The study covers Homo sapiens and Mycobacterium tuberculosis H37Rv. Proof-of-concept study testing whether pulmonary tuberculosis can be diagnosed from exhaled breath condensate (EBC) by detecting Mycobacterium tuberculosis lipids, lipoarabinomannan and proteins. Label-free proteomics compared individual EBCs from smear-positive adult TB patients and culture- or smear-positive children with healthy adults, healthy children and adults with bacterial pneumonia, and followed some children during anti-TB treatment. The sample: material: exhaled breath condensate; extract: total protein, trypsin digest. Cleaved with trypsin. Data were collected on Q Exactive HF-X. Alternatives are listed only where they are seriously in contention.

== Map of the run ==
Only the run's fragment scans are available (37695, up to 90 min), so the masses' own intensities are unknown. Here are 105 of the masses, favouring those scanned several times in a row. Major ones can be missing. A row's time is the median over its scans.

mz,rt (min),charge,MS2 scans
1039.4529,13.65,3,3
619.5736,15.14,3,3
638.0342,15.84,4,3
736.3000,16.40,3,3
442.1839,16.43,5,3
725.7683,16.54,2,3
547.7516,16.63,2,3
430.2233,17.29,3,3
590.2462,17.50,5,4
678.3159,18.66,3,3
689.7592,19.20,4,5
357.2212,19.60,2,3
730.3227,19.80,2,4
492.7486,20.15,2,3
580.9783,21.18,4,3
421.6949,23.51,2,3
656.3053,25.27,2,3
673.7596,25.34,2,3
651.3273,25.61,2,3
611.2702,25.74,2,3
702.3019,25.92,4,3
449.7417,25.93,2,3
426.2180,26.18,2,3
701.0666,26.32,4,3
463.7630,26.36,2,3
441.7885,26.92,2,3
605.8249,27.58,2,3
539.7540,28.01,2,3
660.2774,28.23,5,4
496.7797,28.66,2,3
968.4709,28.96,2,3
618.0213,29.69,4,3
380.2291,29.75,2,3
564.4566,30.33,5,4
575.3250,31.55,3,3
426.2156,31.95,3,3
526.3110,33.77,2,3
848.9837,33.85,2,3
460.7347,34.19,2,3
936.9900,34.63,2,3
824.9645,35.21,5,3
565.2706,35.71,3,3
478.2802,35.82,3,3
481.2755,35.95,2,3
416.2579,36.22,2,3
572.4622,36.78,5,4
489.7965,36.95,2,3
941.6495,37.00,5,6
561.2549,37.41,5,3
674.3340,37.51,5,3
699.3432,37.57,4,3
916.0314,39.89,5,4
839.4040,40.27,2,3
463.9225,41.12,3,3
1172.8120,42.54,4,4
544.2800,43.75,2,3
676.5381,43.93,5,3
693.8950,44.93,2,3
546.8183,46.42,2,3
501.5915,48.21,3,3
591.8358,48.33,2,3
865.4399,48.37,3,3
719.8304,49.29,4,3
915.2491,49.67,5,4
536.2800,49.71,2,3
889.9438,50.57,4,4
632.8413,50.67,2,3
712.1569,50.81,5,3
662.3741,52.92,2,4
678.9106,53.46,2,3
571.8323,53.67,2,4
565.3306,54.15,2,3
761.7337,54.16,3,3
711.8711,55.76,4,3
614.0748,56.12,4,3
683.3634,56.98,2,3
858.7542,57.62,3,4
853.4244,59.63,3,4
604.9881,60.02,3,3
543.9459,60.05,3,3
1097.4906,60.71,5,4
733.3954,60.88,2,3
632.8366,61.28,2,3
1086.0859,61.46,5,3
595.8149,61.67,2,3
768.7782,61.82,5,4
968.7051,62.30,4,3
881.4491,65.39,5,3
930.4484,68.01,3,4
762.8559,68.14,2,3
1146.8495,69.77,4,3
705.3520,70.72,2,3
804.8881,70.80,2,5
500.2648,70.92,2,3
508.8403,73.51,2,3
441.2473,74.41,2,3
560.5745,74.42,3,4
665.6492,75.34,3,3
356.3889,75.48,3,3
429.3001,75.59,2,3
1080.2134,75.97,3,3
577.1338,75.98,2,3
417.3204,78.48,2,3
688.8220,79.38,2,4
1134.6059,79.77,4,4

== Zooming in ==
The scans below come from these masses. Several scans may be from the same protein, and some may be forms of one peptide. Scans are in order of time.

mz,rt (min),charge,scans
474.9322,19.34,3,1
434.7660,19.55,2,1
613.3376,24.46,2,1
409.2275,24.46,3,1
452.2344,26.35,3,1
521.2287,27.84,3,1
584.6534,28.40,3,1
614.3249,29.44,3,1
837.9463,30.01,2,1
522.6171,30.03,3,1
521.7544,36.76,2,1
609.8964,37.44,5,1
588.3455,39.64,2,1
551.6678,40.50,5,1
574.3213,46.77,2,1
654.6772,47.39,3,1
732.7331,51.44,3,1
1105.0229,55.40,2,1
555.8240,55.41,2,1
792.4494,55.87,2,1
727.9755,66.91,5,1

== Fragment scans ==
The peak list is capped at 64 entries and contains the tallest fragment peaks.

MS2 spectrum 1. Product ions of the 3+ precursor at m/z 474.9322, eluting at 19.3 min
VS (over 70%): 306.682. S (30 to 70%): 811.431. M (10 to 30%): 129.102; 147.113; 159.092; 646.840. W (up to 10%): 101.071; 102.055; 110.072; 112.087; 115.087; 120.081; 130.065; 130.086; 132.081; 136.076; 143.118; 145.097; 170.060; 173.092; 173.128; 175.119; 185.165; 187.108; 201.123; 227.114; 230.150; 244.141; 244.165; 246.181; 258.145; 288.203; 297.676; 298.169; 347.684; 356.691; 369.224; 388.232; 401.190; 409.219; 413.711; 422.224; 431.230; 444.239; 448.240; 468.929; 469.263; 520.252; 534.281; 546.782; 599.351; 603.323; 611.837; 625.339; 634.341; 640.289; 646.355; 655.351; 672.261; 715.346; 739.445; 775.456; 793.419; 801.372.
Top candidate: LSIERPDSRPPR [confident]
Fragment annotation: 175.119 -> y1 | 369.224 -> y3 | 306.682 -> y5²⁺ | 611.837 -> y10²⁺ | 655.351 -> y11²⁺ | 201.123 -> b2 | 599.351 -> b5 | 811.431 -> b7 | 297.676 -> y5-H2O²⁺ | 298.169 -> y5-NH3²⁺ | 546.782 -> y9-NH3²⁺ | 603.323 -> y10-NH3²⁺ | 646.840 -> y11-NH3²⁺ | 793.419 -> b7-H2O | 173.128 -> a2 | 468.929 -> p-H2O³⁺ | 244.141 -> internal SR | 102.055 -> immonium E | 112.087 -> immonium R-NH3

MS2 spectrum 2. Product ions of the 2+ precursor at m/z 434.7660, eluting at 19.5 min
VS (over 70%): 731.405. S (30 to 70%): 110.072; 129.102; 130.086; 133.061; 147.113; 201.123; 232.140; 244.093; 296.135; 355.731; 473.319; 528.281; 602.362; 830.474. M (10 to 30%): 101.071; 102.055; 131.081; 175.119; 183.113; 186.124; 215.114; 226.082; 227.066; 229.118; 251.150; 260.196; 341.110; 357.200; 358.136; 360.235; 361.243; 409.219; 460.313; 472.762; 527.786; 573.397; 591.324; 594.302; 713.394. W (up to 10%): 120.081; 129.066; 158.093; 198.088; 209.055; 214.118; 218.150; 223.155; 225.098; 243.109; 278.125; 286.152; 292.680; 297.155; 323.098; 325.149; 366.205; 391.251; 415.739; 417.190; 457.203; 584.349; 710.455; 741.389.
Top candidate: SAHIVTLK [confident]
Fragment annotation: 147.113 -> y1 | 260.196 -> y2 | 361.243 -> y3 | 460.313 -> y4 | 573.397 -> y5 | 710.455 -> y6 | 355.731 -> y6²⁺ | 391.251 -> y7²⁺ | 296.135 -> b3 | 409.219 -> b4 | 129.102 -> y1-H2O | 130.086 -> y1-NH3 | 278.125 -> b3-H2O | 591.324 -> b6-H2O | 131.081 -> a2 | 110.072 -> immonium H

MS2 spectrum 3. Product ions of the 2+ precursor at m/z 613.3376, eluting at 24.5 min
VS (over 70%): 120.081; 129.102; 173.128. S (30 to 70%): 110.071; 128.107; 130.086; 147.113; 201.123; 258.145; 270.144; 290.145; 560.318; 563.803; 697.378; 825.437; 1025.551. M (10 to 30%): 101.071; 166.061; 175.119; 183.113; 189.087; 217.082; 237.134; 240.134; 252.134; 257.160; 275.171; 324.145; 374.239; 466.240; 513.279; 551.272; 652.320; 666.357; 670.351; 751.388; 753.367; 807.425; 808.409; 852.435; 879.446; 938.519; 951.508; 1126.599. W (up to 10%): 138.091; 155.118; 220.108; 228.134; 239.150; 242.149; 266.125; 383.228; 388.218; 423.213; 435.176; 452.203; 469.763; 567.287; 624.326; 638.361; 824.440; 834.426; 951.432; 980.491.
Top candidate: VTSIQHWVQK [confident]
Fragment annotation: 147.113 -> y1 | 275.171 -> y2 | 374.239 -> y3 | 560.318 -> y4 | 697.378 -> y5 | 825.437 -> y6 | 938.519 -> y7 | 469.763 -> y7²⁺ | 1025.551 -> y8 | 513.279 -> y8²⁺ | 1126.599 -> y9 | 563.803 -> y9²⁺ | 201.123 -> b2 | 666.357 -> b6 | 852.435 -> b7 | 951.508 -> b8 | 129.102 -> y1-H2O | 130.086 -> y1-NH3 | 257.160 -> y2-H2O | 258.145 -> y2-NH3 | 808.409 -> y6-NH3 | 183.113 -> b2-H2O | 270.144 -> b3-H2O | 383.228 -> b4-H2O | 834.426 -> b7-H2O | 173.128 -> a2 | 638.361 -> a6 | 824.440 -> a7 | 189.087 -> internal TS | 228.134 -> internal VQ | 242.149 -> internal IQ | 266.125 -> internal QH | 324.145 -> internal HW | 423.213 -> internal HWV | 452.203 -> internal QHW | 466.240 -> internal SIQH | 551.272 -> internal QHWV | 101.071 -> immonium Q | 110.071 -> immonium H

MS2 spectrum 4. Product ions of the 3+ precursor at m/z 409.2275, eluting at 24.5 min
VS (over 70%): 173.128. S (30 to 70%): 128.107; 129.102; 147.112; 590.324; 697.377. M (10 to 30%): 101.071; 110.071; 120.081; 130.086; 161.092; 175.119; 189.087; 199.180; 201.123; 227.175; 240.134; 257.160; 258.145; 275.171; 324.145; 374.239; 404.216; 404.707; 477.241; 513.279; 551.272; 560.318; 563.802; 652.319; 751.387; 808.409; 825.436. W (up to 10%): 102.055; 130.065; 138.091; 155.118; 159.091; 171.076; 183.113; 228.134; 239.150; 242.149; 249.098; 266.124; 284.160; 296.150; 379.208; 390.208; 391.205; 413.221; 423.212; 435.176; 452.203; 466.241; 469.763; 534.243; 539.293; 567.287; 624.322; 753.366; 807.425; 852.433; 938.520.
The same neutral mass as scan 3, at another charge and at about the same time. Recurring here: that scan's y3, y4, y5, y6, y7, y7²⁺, y8²⁺ and y9²⁺.
Top candidate: VTSIQHWVQK [confident]
Fragment annotation: 147.112 -> y1 | 275.171 -> y2 | 138.091 -> y2²⁺ | 374.239 -> y3 | 560.318 -> y4 | 697.377 -> y5 | 825.436 -> y6 | 413.221 -> y6²⁺ | 938.520 -> y7 | 469.763 -> y7²⁺ | 513.279 -> y8²⁺ | 563.802 -> y9²⁺ | 201.123 -> b2 | 852.433 -> b7 | 129.102 -> y1-H2O | 130.086 -> y1-NH3 | 257.160 -> y2-H2O | 258.145 -> y2-NH3 | 808.409 -> y6-NH3 | 404.707 -> y6-NH3²⁺ | 183.113 -> b2-H2O | 173.128 -> a2 | 161.092 -> internal TS-CO | 171.076 -> internal TS-H2O | 189.087 -> internal TS | 228.134 -> internal VQ | 242.149 -> internal IQ | 266.124 -> internal QH | 296.150 -> internal HW-CO | 324.145 -> internal HW | 379.208 -> internal IQH | 423.212 -> internal HWV | 452.203 -> internal QHW | 466.241 -> internal SIQH | 551.272 -> internal QHWV | 101.071 -> immonium Q | 110.071 -> immonium H | 159.091 -> immonium W

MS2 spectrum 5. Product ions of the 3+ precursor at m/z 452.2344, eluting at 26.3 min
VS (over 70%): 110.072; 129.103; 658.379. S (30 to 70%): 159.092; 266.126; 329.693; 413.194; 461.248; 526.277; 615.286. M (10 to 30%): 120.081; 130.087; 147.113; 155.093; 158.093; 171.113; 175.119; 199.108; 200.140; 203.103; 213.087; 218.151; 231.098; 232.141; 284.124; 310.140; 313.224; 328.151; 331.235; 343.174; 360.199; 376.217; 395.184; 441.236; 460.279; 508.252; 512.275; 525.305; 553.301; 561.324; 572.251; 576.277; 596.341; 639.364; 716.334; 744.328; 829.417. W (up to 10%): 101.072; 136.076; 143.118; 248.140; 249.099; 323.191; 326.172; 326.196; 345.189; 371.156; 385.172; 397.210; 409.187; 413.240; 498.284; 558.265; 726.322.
Top candidate: HQFLLTGD[-18.0106]TQGR [leaning]
Fragment annotation: 175.119 -> y1 | 232.141 -> y2 | 360.199 -> y3 | 461.248 -> y4 | 558.265 -> y5 | 615.286 -> y6 | 716.334 -> y7 | 829.417 -> y8 | 266.126 -> b2 | 413.194 -> b3 | 526.277 -> b4 | 639.364 -> b5 | 158.093 -> y1-NH3 | 343.174 -> y3-NH3 | 249.099 -> b2-NH3 | 395.184 -> b3-H2O | 498.284 -> a4 | 101.072 -> immonium Q | 110.072 -> immonium H | 120.081 -> immonium F

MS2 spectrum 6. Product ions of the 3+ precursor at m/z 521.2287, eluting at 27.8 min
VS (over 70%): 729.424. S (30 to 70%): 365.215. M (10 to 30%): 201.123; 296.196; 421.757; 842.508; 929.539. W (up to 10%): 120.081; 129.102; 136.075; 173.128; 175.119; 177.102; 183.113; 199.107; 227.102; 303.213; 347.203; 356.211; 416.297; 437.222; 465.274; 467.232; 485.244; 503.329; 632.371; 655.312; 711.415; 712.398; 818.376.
Top candidate: GFM[+15.9949]QTYYDDHLR [fairly confident]
Fragment annotation: 175.119 -> y1 | 655.312 -> y5 | 818.376 -> y6 | 177.102 -> a2 | 120.081 -> immonium F | 136.075 -> immonium Y

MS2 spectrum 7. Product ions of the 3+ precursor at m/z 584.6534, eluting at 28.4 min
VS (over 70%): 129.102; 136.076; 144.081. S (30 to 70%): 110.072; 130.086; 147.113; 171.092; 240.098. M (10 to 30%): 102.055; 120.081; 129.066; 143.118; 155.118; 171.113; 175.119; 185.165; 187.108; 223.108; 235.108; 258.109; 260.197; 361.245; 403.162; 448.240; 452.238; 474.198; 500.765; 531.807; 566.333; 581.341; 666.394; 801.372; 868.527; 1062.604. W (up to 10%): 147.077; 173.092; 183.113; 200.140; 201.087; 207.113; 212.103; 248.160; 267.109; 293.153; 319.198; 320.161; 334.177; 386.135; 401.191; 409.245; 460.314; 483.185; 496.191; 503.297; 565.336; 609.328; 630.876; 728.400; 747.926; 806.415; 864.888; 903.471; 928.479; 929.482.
Compared with scan 2, the neutral mass is about 883.42 Da heavier. The peaks in common include that scan's y1, y2, y3 and y4.
Top candidate: EQYAVVGHSAHIVTLK [confident]
Fragment annotation: 147.113 -> y1 | 260.197 -> y2 | 361.245 -> y3 | 460.314 -> y4 | 868.527 -> y8 | 503.297 -> y9²⁺ | 1062.604 -> y10 | 531.807 -> y10²⁺ | 581.341 -> y11²⁺ | 630.876 -> y12²⁺ | 666.394 -> y13²⁺ | 747.926 -> y14²⁺ | 258.109 -> b2 | 129.102 -> y1-H2O | 130.086 -> y1-NH3 | 240.098 -> b2-H2O | 403.162 -> b3-H2O | 474.198 -> b4-H2O | 102.055 -> a1 | 143.118 -> internal AV-CO | 171.113 -> internal AV | 207.113 -> internal YA-CO | 235.108 -> internal YA | 334.177 -> internal YAV | 110.072 -> immonium H | 136.076 -> immonium Y

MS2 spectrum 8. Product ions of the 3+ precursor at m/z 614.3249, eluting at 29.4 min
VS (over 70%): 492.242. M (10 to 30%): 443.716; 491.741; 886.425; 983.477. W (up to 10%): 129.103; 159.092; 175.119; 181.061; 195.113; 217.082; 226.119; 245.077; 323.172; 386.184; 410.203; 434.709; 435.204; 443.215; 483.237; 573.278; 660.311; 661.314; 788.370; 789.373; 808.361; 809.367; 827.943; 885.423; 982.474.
Top candidate: WSVLPRPDLHHDVNR [tentative]
Fragment annotation: 175.119 -> y1 | 827.943 -> y14²⁺ | 159.092 -> immonium W

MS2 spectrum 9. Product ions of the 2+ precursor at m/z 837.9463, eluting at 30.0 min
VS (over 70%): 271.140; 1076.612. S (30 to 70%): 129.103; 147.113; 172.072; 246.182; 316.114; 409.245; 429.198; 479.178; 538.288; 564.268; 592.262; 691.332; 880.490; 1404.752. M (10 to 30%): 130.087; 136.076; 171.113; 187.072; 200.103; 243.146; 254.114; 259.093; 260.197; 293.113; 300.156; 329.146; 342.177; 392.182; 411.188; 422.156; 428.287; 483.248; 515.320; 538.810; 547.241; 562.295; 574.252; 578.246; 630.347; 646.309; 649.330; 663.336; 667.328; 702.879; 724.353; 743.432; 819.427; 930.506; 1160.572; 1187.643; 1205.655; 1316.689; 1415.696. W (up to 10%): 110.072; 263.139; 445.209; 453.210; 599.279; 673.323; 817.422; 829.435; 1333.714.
Top candidate: NGVAQEPVHLDSPAIK [confident]
Fragment annotation: 147.113 -> y1 | 260.197 -> y2 | 428.287 -> y4 | 515.320 -> y5 | 630.347 -> y6 | 743.432 -> y7 | 880.490 -> y8 | 1076.612 -> y10 | 538.810 -> y10²⁺ | 1205.655 -> y11 | 1333.714 -> y12 | 1404.752 -> y13 | 702.879 -> y13²⁺ | 172.072 -> b2 | 271.140 -> b3 | 342.177 -> b4 | 599.279 -> b6 | 1160.572 -> b11 | 1415.696 -> b14 | 129.103 -> y1-H2O | 130.087 -> y1-NH3 | 1187.643 -> y11-H2O | 1316.689 -> y12-NH3 | 254.114 -> b3-NH3 | 453.210 -> b5-NH3 | 243.146 -> a3 | 829.435 -> p-NH3²⁺ | 171.113 -> internal VA | 200.103 -> internal AQ | 329.146 -> internal AQE | 649.330 -> internal PVHLDS | 110.072 -> immonium H

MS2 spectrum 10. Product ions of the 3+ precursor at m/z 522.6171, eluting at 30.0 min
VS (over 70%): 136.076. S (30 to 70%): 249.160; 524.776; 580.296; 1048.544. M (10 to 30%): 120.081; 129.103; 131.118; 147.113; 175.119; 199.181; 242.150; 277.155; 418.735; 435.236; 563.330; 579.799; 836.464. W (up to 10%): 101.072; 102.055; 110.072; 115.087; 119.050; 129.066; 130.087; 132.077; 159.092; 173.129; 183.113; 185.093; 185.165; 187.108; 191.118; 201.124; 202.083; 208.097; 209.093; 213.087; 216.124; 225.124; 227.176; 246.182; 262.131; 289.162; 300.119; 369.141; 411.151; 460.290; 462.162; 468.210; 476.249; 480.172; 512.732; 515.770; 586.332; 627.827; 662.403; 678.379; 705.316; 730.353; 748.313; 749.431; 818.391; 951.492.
Top candidate: YLIQPDSSVKPYR [confident]
Fragment annotation: 175.119 -> y1 | 435.236 -> y3 | 563.330 -> y4 | 662.403 -> y5 | 749.431 -> y6 | 836.464 -> y7 | 418.735 -> y7²⁺ | 951.492 -> y8 | 476.249 -> y8²⁺ | 1048.544 -> y9 | 524.776 -> y9²⁺ | 277.155 -> b2 | 515.770 -> y9-H2O²⁺ | 579.799 -> y10-H2O²⁺ | 580.296 -> y10-NH3²⁺ | 249.160 -> a2 | 185.093 -> internal PD-CO | 187.108 -> internal SV | 199.181 -> internal LI-CO | 213.087 -> internal PD | 227.176 -> internal LI | 242.150 -> internal IQ | 300.119 -> internal PDS | 101.072 -> immonium Q | 136.076 -> immonium Y

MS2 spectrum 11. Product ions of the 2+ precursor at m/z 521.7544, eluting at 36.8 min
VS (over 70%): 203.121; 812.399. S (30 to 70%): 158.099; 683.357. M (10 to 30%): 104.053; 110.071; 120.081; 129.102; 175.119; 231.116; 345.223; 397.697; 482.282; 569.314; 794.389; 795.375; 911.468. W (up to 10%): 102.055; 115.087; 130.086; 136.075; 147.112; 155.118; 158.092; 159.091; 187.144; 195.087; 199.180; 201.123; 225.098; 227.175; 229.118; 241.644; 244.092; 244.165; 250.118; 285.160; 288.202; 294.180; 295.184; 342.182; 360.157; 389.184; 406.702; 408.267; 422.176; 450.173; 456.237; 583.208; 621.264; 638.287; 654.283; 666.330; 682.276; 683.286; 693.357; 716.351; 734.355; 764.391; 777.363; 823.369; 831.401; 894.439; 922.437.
Top candidate: MVENSHGLR [fairly confident]
Fragment annotation: 175.119 -> y1 | 288.202 -> y2 | 345.223 -> y3 | 482.282 -> y4 | 241.644 -> y4²⁺ | 569.314 -> y5 | 285.160 -> y5²⁺ | 683.357 -> y6 | 342.182 -> y6²⁺ | 812.399 -> y7 | 406.702 -> y7²⁺ | 911.468 -> y8 | 456.237 -> y8²⁺ | 231.116 -> b2 | 360.157 -> b3 | 158.092 -> y1-NH3 | 666.330 -> y6-NH3 | 794.389 -> y7-H2O | 795.375 -> y7-NH3 | 397.697 -> y7-H2O²⁺ | 894.439 -> y8-NH3 | 203.121 -> a2 | 195.087 -> internal HG | 201.123 -> internal VE-CO | 225.098 -> internal SH | 229.118 -> internal VE | 244.092 -> internal EN | 102.055 -> immonium E | 104.053 -> immonium M | 110.071 -> immonium H

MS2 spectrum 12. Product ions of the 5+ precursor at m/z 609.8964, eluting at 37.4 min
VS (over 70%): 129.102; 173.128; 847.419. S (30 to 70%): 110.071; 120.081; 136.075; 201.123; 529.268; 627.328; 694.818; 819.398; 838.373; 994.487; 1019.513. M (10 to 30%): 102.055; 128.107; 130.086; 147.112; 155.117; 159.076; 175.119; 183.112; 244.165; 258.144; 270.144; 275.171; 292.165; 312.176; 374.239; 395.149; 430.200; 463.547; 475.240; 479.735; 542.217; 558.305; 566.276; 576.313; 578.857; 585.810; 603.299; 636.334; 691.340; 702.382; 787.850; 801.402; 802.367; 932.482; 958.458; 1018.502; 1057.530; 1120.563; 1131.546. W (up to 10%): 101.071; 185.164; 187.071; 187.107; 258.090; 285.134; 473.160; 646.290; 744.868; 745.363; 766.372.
Top candidate: YKAEEHTVVLTVTGEPC[+57.0215]HFPFQYHR [confident]
Fragment annotation: 175.119 -> y1 | 312.176 -> y2 | 475.240 -> y3 | 603.299 -> y4 | 847.419 -> y6 | 994.487 -> y7 | 1131.546 -> y8 | 566.276 -> y8²⁺ | 646.290 -> y9²⁺ | 694.818 -> y10²⁺ | 463.547 -> y10³⁺ | 787.850 -> y12²⁺ | 838.373 -> y13²⁺ | 292.165 -> b2 | 430.200 -> b7²⁺ | 958.458 -> b8 | 479.735 -> b8²⁺ | 1057.530 -> b9 | 529.268 -> b9²⁺ | 585.810 -> b10²⁺ | 636.334 -> b11²⁺ | 627.328 -> b11-H2O²⁺ | 159.076 -> internal TG | 173.128 -> internal TV-CO | 183.112 -> internal TV-H2O | 187.071 -> internal GE | 201.123 -> internal TV | 258.090 -> internal PC[+57.0215] | 258.144 -> internal VTG | 285.134 -> internal HF | 395.149 -> internal PC[+57.0215]H | 542.217 -> internal PC[+57.0215]HF | 101.071 -> immonium Q | 102.055 -> immonium E | 110.071 -> immonium H | 120.081 -> immonium F | 136.075 -> immonium Y

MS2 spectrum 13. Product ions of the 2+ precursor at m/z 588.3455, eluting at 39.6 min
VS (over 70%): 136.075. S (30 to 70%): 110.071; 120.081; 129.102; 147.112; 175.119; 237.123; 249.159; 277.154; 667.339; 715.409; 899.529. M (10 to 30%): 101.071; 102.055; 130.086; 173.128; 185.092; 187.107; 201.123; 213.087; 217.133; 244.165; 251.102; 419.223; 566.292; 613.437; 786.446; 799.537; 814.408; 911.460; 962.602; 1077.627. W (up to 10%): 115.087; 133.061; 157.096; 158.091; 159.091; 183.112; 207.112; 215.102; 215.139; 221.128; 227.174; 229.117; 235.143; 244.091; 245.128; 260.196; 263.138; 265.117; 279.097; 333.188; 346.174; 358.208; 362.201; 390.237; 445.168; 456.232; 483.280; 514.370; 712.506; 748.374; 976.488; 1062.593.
Top candidate: IYLAPTLAASR [confident]
Fragment annotation: 175.119 -> y1 | 333.188 -> y3 | 715.409 -> y7 | 358.208 -> y7²⁺ | 786.446 -> y8 | 899.529 -> y9 | 1062.593 -> y10 | 277.154 -> b2 | 390.237 -> b3 | 158.091 -> y1-NH3 | 249.159 -> a2 | 136.075 -> immonium Y

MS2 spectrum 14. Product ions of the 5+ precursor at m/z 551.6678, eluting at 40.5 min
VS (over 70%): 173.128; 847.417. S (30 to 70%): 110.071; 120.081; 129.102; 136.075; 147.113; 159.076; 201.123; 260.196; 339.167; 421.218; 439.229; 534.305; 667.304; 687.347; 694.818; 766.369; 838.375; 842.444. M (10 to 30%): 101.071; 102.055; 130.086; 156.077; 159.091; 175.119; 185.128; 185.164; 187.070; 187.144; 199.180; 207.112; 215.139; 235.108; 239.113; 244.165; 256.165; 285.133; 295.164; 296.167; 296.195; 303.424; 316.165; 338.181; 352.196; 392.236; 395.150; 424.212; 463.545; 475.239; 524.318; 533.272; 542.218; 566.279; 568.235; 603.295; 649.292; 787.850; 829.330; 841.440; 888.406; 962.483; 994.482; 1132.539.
Relative to scan 12, this peptide measures about 291.14 Da lighter. Recurring here: scan 12's y4, y6, y7, y8²⁺, y10²⁺, y10³⁺, y12²⁺ and y13²⁺. Shifted by that mass: scan 12's b8 to 667.304 (b6 here), b9 to 766.369 (b7 here).
Top candidate: AEEHTVVLTVTGEPC[+57.0215]HFPFQYHR [confident]
Fragment annotation: 175.119 -> y1 | 475.239 -> y3 | 603.295 -> y4 | 847.417 -> y6 | 424.212 -> y6²⁺ | 994.482 -> y7 | 566.279 -> y8²⁺ | 694.818 -> y10²⁺ | 463.545 -> y10³⁺ | 787.850 -> y12²⁺ | 838.375 -> y13²⁺ | 568.235 -> b5 | 667.304 -> b6 | 766.369 -> b7 | 649.292 -> b6-H2O | 962.483 -> b9-H2O | 338.181 -> internal HTV | 395.150 -> internal PC[+57.0215]H | 542.218 -> internal PC[+57.0215]HF | 101.071 -> immonium Q | 102.055 -> immonium E | 110.071 -> immonium H | 120.081 -> immonium F | 136.075 -> immonium Y

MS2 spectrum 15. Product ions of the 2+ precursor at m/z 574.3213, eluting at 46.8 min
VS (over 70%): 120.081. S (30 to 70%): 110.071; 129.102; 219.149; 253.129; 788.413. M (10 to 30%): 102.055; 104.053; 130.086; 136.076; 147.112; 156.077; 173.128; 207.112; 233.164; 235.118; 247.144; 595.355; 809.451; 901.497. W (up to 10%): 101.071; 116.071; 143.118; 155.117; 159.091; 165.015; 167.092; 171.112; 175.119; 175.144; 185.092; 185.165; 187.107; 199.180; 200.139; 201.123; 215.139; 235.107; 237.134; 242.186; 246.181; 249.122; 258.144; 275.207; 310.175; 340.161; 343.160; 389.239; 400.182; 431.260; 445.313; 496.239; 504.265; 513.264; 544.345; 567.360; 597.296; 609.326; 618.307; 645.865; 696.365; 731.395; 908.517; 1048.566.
Top candidate: VFIGINDLEK [confident]
Fragment annotation: 147.112 -> y1 | 389.239 -> y3 | 504.265 -> y4 | 618.307 -> y5 | 731.395 -> y6 | 788.413 -> y7 | 901.497 -> y8 | 1048.566 -> y9 | 247.144 -> b2 | 129.102 -> y1-H2O | 130.086 -> y1-NH3 | 258.144 -> y2-H2O | 219.149 -> a2 | 343.160 -> internal IND | 400.182 -> internal GIND | 102.055 -> immonium E | 120.081 -> immonium F

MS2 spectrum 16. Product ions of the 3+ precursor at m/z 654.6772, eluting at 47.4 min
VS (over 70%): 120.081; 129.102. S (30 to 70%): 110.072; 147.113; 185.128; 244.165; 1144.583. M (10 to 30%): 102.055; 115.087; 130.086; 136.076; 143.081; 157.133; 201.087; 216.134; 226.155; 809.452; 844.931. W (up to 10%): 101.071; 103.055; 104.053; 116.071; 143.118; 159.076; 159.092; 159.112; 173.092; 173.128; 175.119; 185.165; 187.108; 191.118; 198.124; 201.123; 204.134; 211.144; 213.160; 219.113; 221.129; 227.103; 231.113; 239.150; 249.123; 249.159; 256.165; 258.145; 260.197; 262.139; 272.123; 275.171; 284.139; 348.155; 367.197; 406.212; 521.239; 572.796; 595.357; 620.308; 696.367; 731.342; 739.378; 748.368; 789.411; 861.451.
Top candidate: LAAEFASKPWIQVDMQK [confident]
Fragment annotation: 147.113 -> y1 | 275.171 -> y2 | 406.212 -> y3 | 521.239 -> y4 | 620.308 -> y5 | 748.368 -> y6 | 861.451 -> y7 | 1144.583 -> y9 | 572.796 -> y9²⁺ | 789.411 -> y13²⁺ | 185.128 -> b2 | 256.165 -> b3 | 129.102 -> y1-H2O | 130.086 -> y1-NH3 | 258.145 -> y2-NH3 | 731.342 -> y6-NH3 | 844.931 -> y14-H2O²⁺ | 367.197 -> b4-H2O | 157.133 -> a2 | 115.087 -> internal AA-CO | 143.081 -> internal AA | 159.076 -> internal AS | 173.092 -> internal AE-CO | 191.118 -> internal FA-CO | 198.124 -> internal SK-H2O | 201.087 -> internal AE | 216.134 -> internal SK | 219.113 -> internal FA | 226.155 -> internal KP | 272.123 -> internal AAE | 284.139 -> internal PW | 348.155 -> internal AEF | 739.378 -> internal PWIQVD | 101.071 -> immonium Q | 102.055 -> immonium E | 104.053 -> immonium M | 120.081 -> immonium F | 159.092 -> immonium W

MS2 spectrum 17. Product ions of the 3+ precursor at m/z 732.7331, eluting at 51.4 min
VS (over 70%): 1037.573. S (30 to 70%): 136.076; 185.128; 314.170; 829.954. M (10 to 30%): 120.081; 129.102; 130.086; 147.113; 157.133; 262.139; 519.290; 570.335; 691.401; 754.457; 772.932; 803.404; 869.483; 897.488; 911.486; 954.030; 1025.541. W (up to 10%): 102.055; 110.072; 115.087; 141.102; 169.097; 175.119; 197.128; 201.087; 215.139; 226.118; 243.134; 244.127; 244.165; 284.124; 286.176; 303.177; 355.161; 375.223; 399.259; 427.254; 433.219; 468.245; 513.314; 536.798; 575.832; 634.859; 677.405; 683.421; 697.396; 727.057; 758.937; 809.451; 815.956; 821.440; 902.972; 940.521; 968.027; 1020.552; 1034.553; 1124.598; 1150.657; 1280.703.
Top candidate: RFEQLELRPVLYNYLDK [confident]
Fragment annotation: 147.113 -> y1 | 262.139 -> y2 | 375.223 -> y3 | 1124.598 -> y9 | 1280.703 -> y10 | 697.396 -> y11²⁺ | 1020.552 -> y16²⁺ | 433.219 -> b3 | 803.404 -> b6 | 536.798 -> b8²⁺ | 634.859 -> b10²⁺ | 691.401 -> b11²⁺ | 772.932 -> b12²⁺ | 829.954 -> b13²⁺ | 911.486 -> b14²⁺ | 968.027 -> b15²⁺ | 1025.541 -> b16²⁺ | 129.102 -> y1-H2O | 130.086 -> y1-NH3 | 244.127 -> y2-H2O | 809.451 -> y13-H2O²⁺ | 821.440 -> b13-NH3²⁺ | 902.972 -> b14-NH3²⁺ | 727.057 -> p-NH3³⁺ | 102.055 -> immonium E | 120.081 -> immonium F | 136.076 -> immonium Y
Probable second peptide in the scan: LAELPADALGPLQR (2+, m/z 732.42): 175.119 -> y1 | 185.128 -> b2 | 303.177 -> y2 | 314.170 -> b3 | 427.254 -> b4 | 513.314 -> y4 | 570.335 -> y5 | 683.421 -> y6 | 754.457 -> y7 | 869.483 -> y8 | 940.521 -> y9 | 1037.573 -> y10 | 1150.657 -> y11

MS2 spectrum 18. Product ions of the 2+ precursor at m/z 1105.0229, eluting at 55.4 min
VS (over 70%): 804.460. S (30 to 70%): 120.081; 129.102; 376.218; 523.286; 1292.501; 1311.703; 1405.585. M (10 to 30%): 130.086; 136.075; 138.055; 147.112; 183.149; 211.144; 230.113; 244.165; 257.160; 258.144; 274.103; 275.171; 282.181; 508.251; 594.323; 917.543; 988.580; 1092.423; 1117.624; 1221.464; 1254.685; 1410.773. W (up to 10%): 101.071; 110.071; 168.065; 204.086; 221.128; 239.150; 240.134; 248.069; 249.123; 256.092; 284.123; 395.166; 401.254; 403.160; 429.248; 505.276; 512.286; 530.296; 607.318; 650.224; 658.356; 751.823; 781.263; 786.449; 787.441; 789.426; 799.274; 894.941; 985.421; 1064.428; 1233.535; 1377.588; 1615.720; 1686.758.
Top candidate: GDTFSC[+57.0215]MVGHEALPLAFTQK [confident]
Fragment annotation: 147.112 -> y1 | 275.171 -> y2 | 376.218 -> y3 | 523.286 -> y4 | 594.323 -> y5 | 804.460 -> y7 | 917.543 -> y8 | 988.580 -> y9 | 1117.624 -> y10 | 1254.685 -> y11 | 1311.703 -> y12 | 1410.773 -> y13 | 894.941 -> y16²⁺ | 274.103 -> b3 | 799.274 -> b7 | 1092.423 -> b10 | 1221.464 -> b11 | 1292.501 -> b12 | 1405.585 -> b13 | 751.823 -> b14²⁺ | 1615.720 -> b15 | 1686.758 -> b16 | 129.102 -> y1-H2O | 130.086 -> y1-NH3 | 257.160 -> y2-H2O | 258.144 -> y2-NH3 | 505.276 -> y4-H2O | 786.449 -> y7-H2O | 787.441 -> y7-NH3 | 256.092 -> b3-H2O | 403.160 -> b4-H2O | 650.224 -> b6-H2O | 781.263 -> b7-H2O | 1064.428 -> a10 | 1377.588 -> a13 | 183.149 -> internal LP-CO | 211.144 -> internal LP | 221.128 -> internal TF-CO | 230.113 -> internal TQ | 248.069 -> internal SC[+57.0215] | 249.123 -> internal TF | 282.181 -> internal ALP | 395.166 -> internal GHEA | 429.248 -> internal PLAF | 530.296 -> internal PLAFT | 658.356 -> internal PLAFTQ | 101.071 -> immonium Q | 110.071 -> immonium H | 120.081 -> immonium F

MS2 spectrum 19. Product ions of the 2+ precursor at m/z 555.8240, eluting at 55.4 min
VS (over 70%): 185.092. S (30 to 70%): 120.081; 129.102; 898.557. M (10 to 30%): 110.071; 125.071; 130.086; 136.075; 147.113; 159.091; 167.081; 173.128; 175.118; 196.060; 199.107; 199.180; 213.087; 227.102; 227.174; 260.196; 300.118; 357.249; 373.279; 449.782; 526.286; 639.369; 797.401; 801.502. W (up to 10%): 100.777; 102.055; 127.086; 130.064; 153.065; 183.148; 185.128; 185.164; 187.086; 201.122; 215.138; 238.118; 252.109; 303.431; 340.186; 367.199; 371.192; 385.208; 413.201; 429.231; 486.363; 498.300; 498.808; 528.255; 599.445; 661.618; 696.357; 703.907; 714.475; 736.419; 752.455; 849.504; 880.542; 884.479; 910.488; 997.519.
Top candidate: DPPSDLLLLK [confident]
Fragment annotation: 147.113 -> y1 | 260.196 -> y2 | 373.279 -> y3 | 486.363 -> y4 | 599.445 -> y5 | 714.475 -> y6 | 801.502 -> y7 | 898.557 -> y8 | 449.782 -> y8²⁺ | 213.087 -> b2 | 129.102 -> y1-H2O | 130.086 -> y1-NH3 | 880.542 -> y8-H2O | 185.092 -> a2 | 300.118 -> internal PSD | 413.201 -> internal PSDL | 429.231 -> internal SDLL | 526.286 -> internal PSDLL | 639.369 -> internal PSDLLL

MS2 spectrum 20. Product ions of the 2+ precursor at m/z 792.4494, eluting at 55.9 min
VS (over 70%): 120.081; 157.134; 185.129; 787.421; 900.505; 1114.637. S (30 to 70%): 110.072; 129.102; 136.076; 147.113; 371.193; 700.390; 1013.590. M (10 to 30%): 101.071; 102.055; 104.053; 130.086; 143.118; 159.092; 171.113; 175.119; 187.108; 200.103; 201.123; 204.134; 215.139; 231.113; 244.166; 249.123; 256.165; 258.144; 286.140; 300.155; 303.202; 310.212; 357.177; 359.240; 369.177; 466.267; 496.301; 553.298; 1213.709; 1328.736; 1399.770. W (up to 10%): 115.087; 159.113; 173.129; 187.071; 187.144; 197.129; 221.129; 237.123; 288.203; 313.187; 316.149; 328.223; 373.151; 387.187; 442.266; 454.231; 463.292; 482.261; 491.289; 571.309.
Top candidate: AIADVTLLSGFHALR [confident]
Fragment annotation: 175.119 -> y1 | 288.203 -> y2 | 359.240 -> y3 | 496.301 -> y4 | 700.390 -> y6 | 787.421 -> y7 | 900.505 -> y8 | 1013.590 -> y9 | 1114.637 -> y10 | 1213.709 -> y11 | 1328.736 -> y12 | 1399.770 -> y13 | 185.129 -> b2 | 256.165 -> b3 | 371.193 -> b4 | 571.309 -> b6 | 553.298 -> b6-H2O | 157.134 -> a2 | 173.129 -> internal VT-CO | 187.071 -> internal AD | 187.144 -> internal TL-CO | 197.129 -> internal TL-H2O | 201.123 -> internal VT | 215.139 -> internal TL | 258.144 -> internal LSG | 286.140 -> internal ADV | 300.155 -> internal IAD | 310.212 -> internal TLL-H2O | 316.149 -> internal DVT | 328.223 -> internal TLL | 387.187 -> internal ADVT | 110.072 -> immonium H | 120.081 -> immonium F

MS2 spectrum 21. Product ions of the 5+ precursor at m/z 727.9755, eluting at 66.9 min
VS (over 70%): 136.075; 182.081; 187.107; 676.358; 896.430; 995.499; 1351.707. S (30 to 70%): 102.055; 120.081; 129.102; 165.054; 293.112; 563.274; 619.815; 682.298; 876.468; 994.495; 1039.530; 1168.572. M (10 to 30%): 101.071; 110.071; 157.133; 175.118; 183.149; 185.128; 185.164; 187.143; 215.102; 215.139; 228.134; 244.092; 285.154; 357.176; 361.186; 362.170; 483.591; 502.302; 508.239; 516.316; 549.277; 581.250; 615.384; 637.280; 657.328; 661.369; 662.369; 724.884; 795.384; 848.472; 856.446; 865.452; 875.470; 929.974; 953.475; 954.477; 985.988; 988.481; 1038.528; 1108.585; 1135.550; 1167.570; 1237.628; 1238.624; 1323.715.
Top candidate: SGNTFRPEVHLLPPPSEELALNELVTLTC[+119.0041]LAR [fairly confident]
Fragment annotation: 175.118 -> y1 | 581.250 -> y4 | 682.298 -> y5 | 795.384 -> y6 | 896.430 -> y7 | 995.499 -> y8 | 1108.585 -> y9 | 1237.628 -> y10 | 988.481 -> b9 | 563.274 -> b10²⁺ | 1238.624 -> b11 | 619.815 -> b11²⁺ | 1351.707 -> b12 | 676.358 -> b12²⁺ | 724.884 -> b13²⁺ | 483.591 -> b13³⁺ | 865.452 -> b16²⁺ | 929.974 -> b17²⁺ | 994.495 -> b18²⁺ | 856.446 -> b16-H2O²⁺ | 985.988 -> b18-NH3²⁺ | 1323.715 -> a12 | 157.133 -> internal LA-CO | 185.128 -> internal LA | 187.143 -> internal TL-CO | 215.139 -> internal TL | 228.134 -> internal LN | 244.092 -> internal NE | 357.176 -> internal LNE | 508.239 -> internal PPPSE | 637.280 -> internal PPPSEE | 102.055 -> immonium E | 110.071 -> immonium H | 120.081 -> immonium F

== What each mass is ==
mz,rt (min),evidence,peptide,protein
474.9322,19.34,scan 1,LSIERPDSRPPR,C4B (or a close relative)
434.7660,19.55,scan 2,SAHIVTLK,ATRN
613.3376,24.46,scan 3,VTSIQHWVQK,HPR
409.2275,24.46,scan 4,VTSIQHWVQK,HPR
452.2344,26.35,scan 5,HQFLLTGD[-18.0106]TQGR (uncertain),"A1BG, if the peptide is right"
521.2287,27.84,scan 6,GFM[+15.9949]QTYYDDHLR,APOC4
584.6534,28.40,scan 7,EQYAVVGHSAHIVTLK,ATRN
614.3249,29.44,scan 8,WSVLPRPDLHHDVNR (uncertain),"ATRN, if the peptide is right"
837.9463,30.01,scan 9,NGVAQEPVHLDSPAIK,A1BG
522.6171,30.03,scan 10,YLIQPDSSVKPYR,FGB
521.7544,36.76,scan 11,MVENSHGLR,C4B (or a close relative)
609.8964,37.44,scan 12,YKAEEHTVVLTVTGEPC[+57.0215]HFPFQYHR,F12
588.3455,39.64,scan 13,IYLAPTLAASR,C4B (or a close relative)
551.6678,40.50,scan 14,AEEHTVVLTVTGEPC[+57.0215]HFPFQYHR,F12
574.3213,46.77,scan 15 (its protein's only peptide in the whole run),VFIGINDLEK,COLEC11 (rests on one peptide)
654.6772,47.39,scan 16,LAAEFASKPWIQVDMQK,F5
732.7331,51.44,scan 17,RFEQLELRPVLYNYLDK,C4B (or a close relative)
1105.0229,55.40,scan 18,GDTFSC[+57.0215]MVGHEALPLAFTQK,IGHA1
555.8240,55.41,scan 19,DPPSDLLLLK,F5
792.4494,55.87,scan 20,AIADVTLLSGFHALR,C4B (or a close relative)
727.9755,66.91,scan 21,SGNTFRPEVHLLPPPSEELALNELVTLTC[+119.0041]LAR,IGHA1 (or a close relative)

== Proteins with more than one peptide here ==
- Scans 1, 11, 13, 17 and 20: 5 peptides of Complement C4-B (C4B, P0C0L5). These scans cover residues 177-185, 473-484, 845-861, 1016-1026 and 1484-1498 of its 1744 residues. Each could also come from a close relative.
- Scans 2 and 7: 2 peptides of Attractin (ATRN, O75882). These scans cover residues 440-455 of its 1429 residues. Scan 8 may belong here too.
- Scans 12 and 14: 2 peptides of Coagulation factor XII (F12, P00748). These scans cover residues 31-55 of its 615 residues.
- Scans 16 and 19: 2 peptides of Coagulation factor V (F5, P12259). These scans cover residues 926-935 and 1953-1969 of its 2224 residues.
- Scans 18 and 21: 2 peptides of Immunoglobulin heavy constant alpha 1 (IGHA1, P01876). These scans cover residues 222-253 and 308-327 of its 398 residues. 1 of the peptides could also come from a close relative.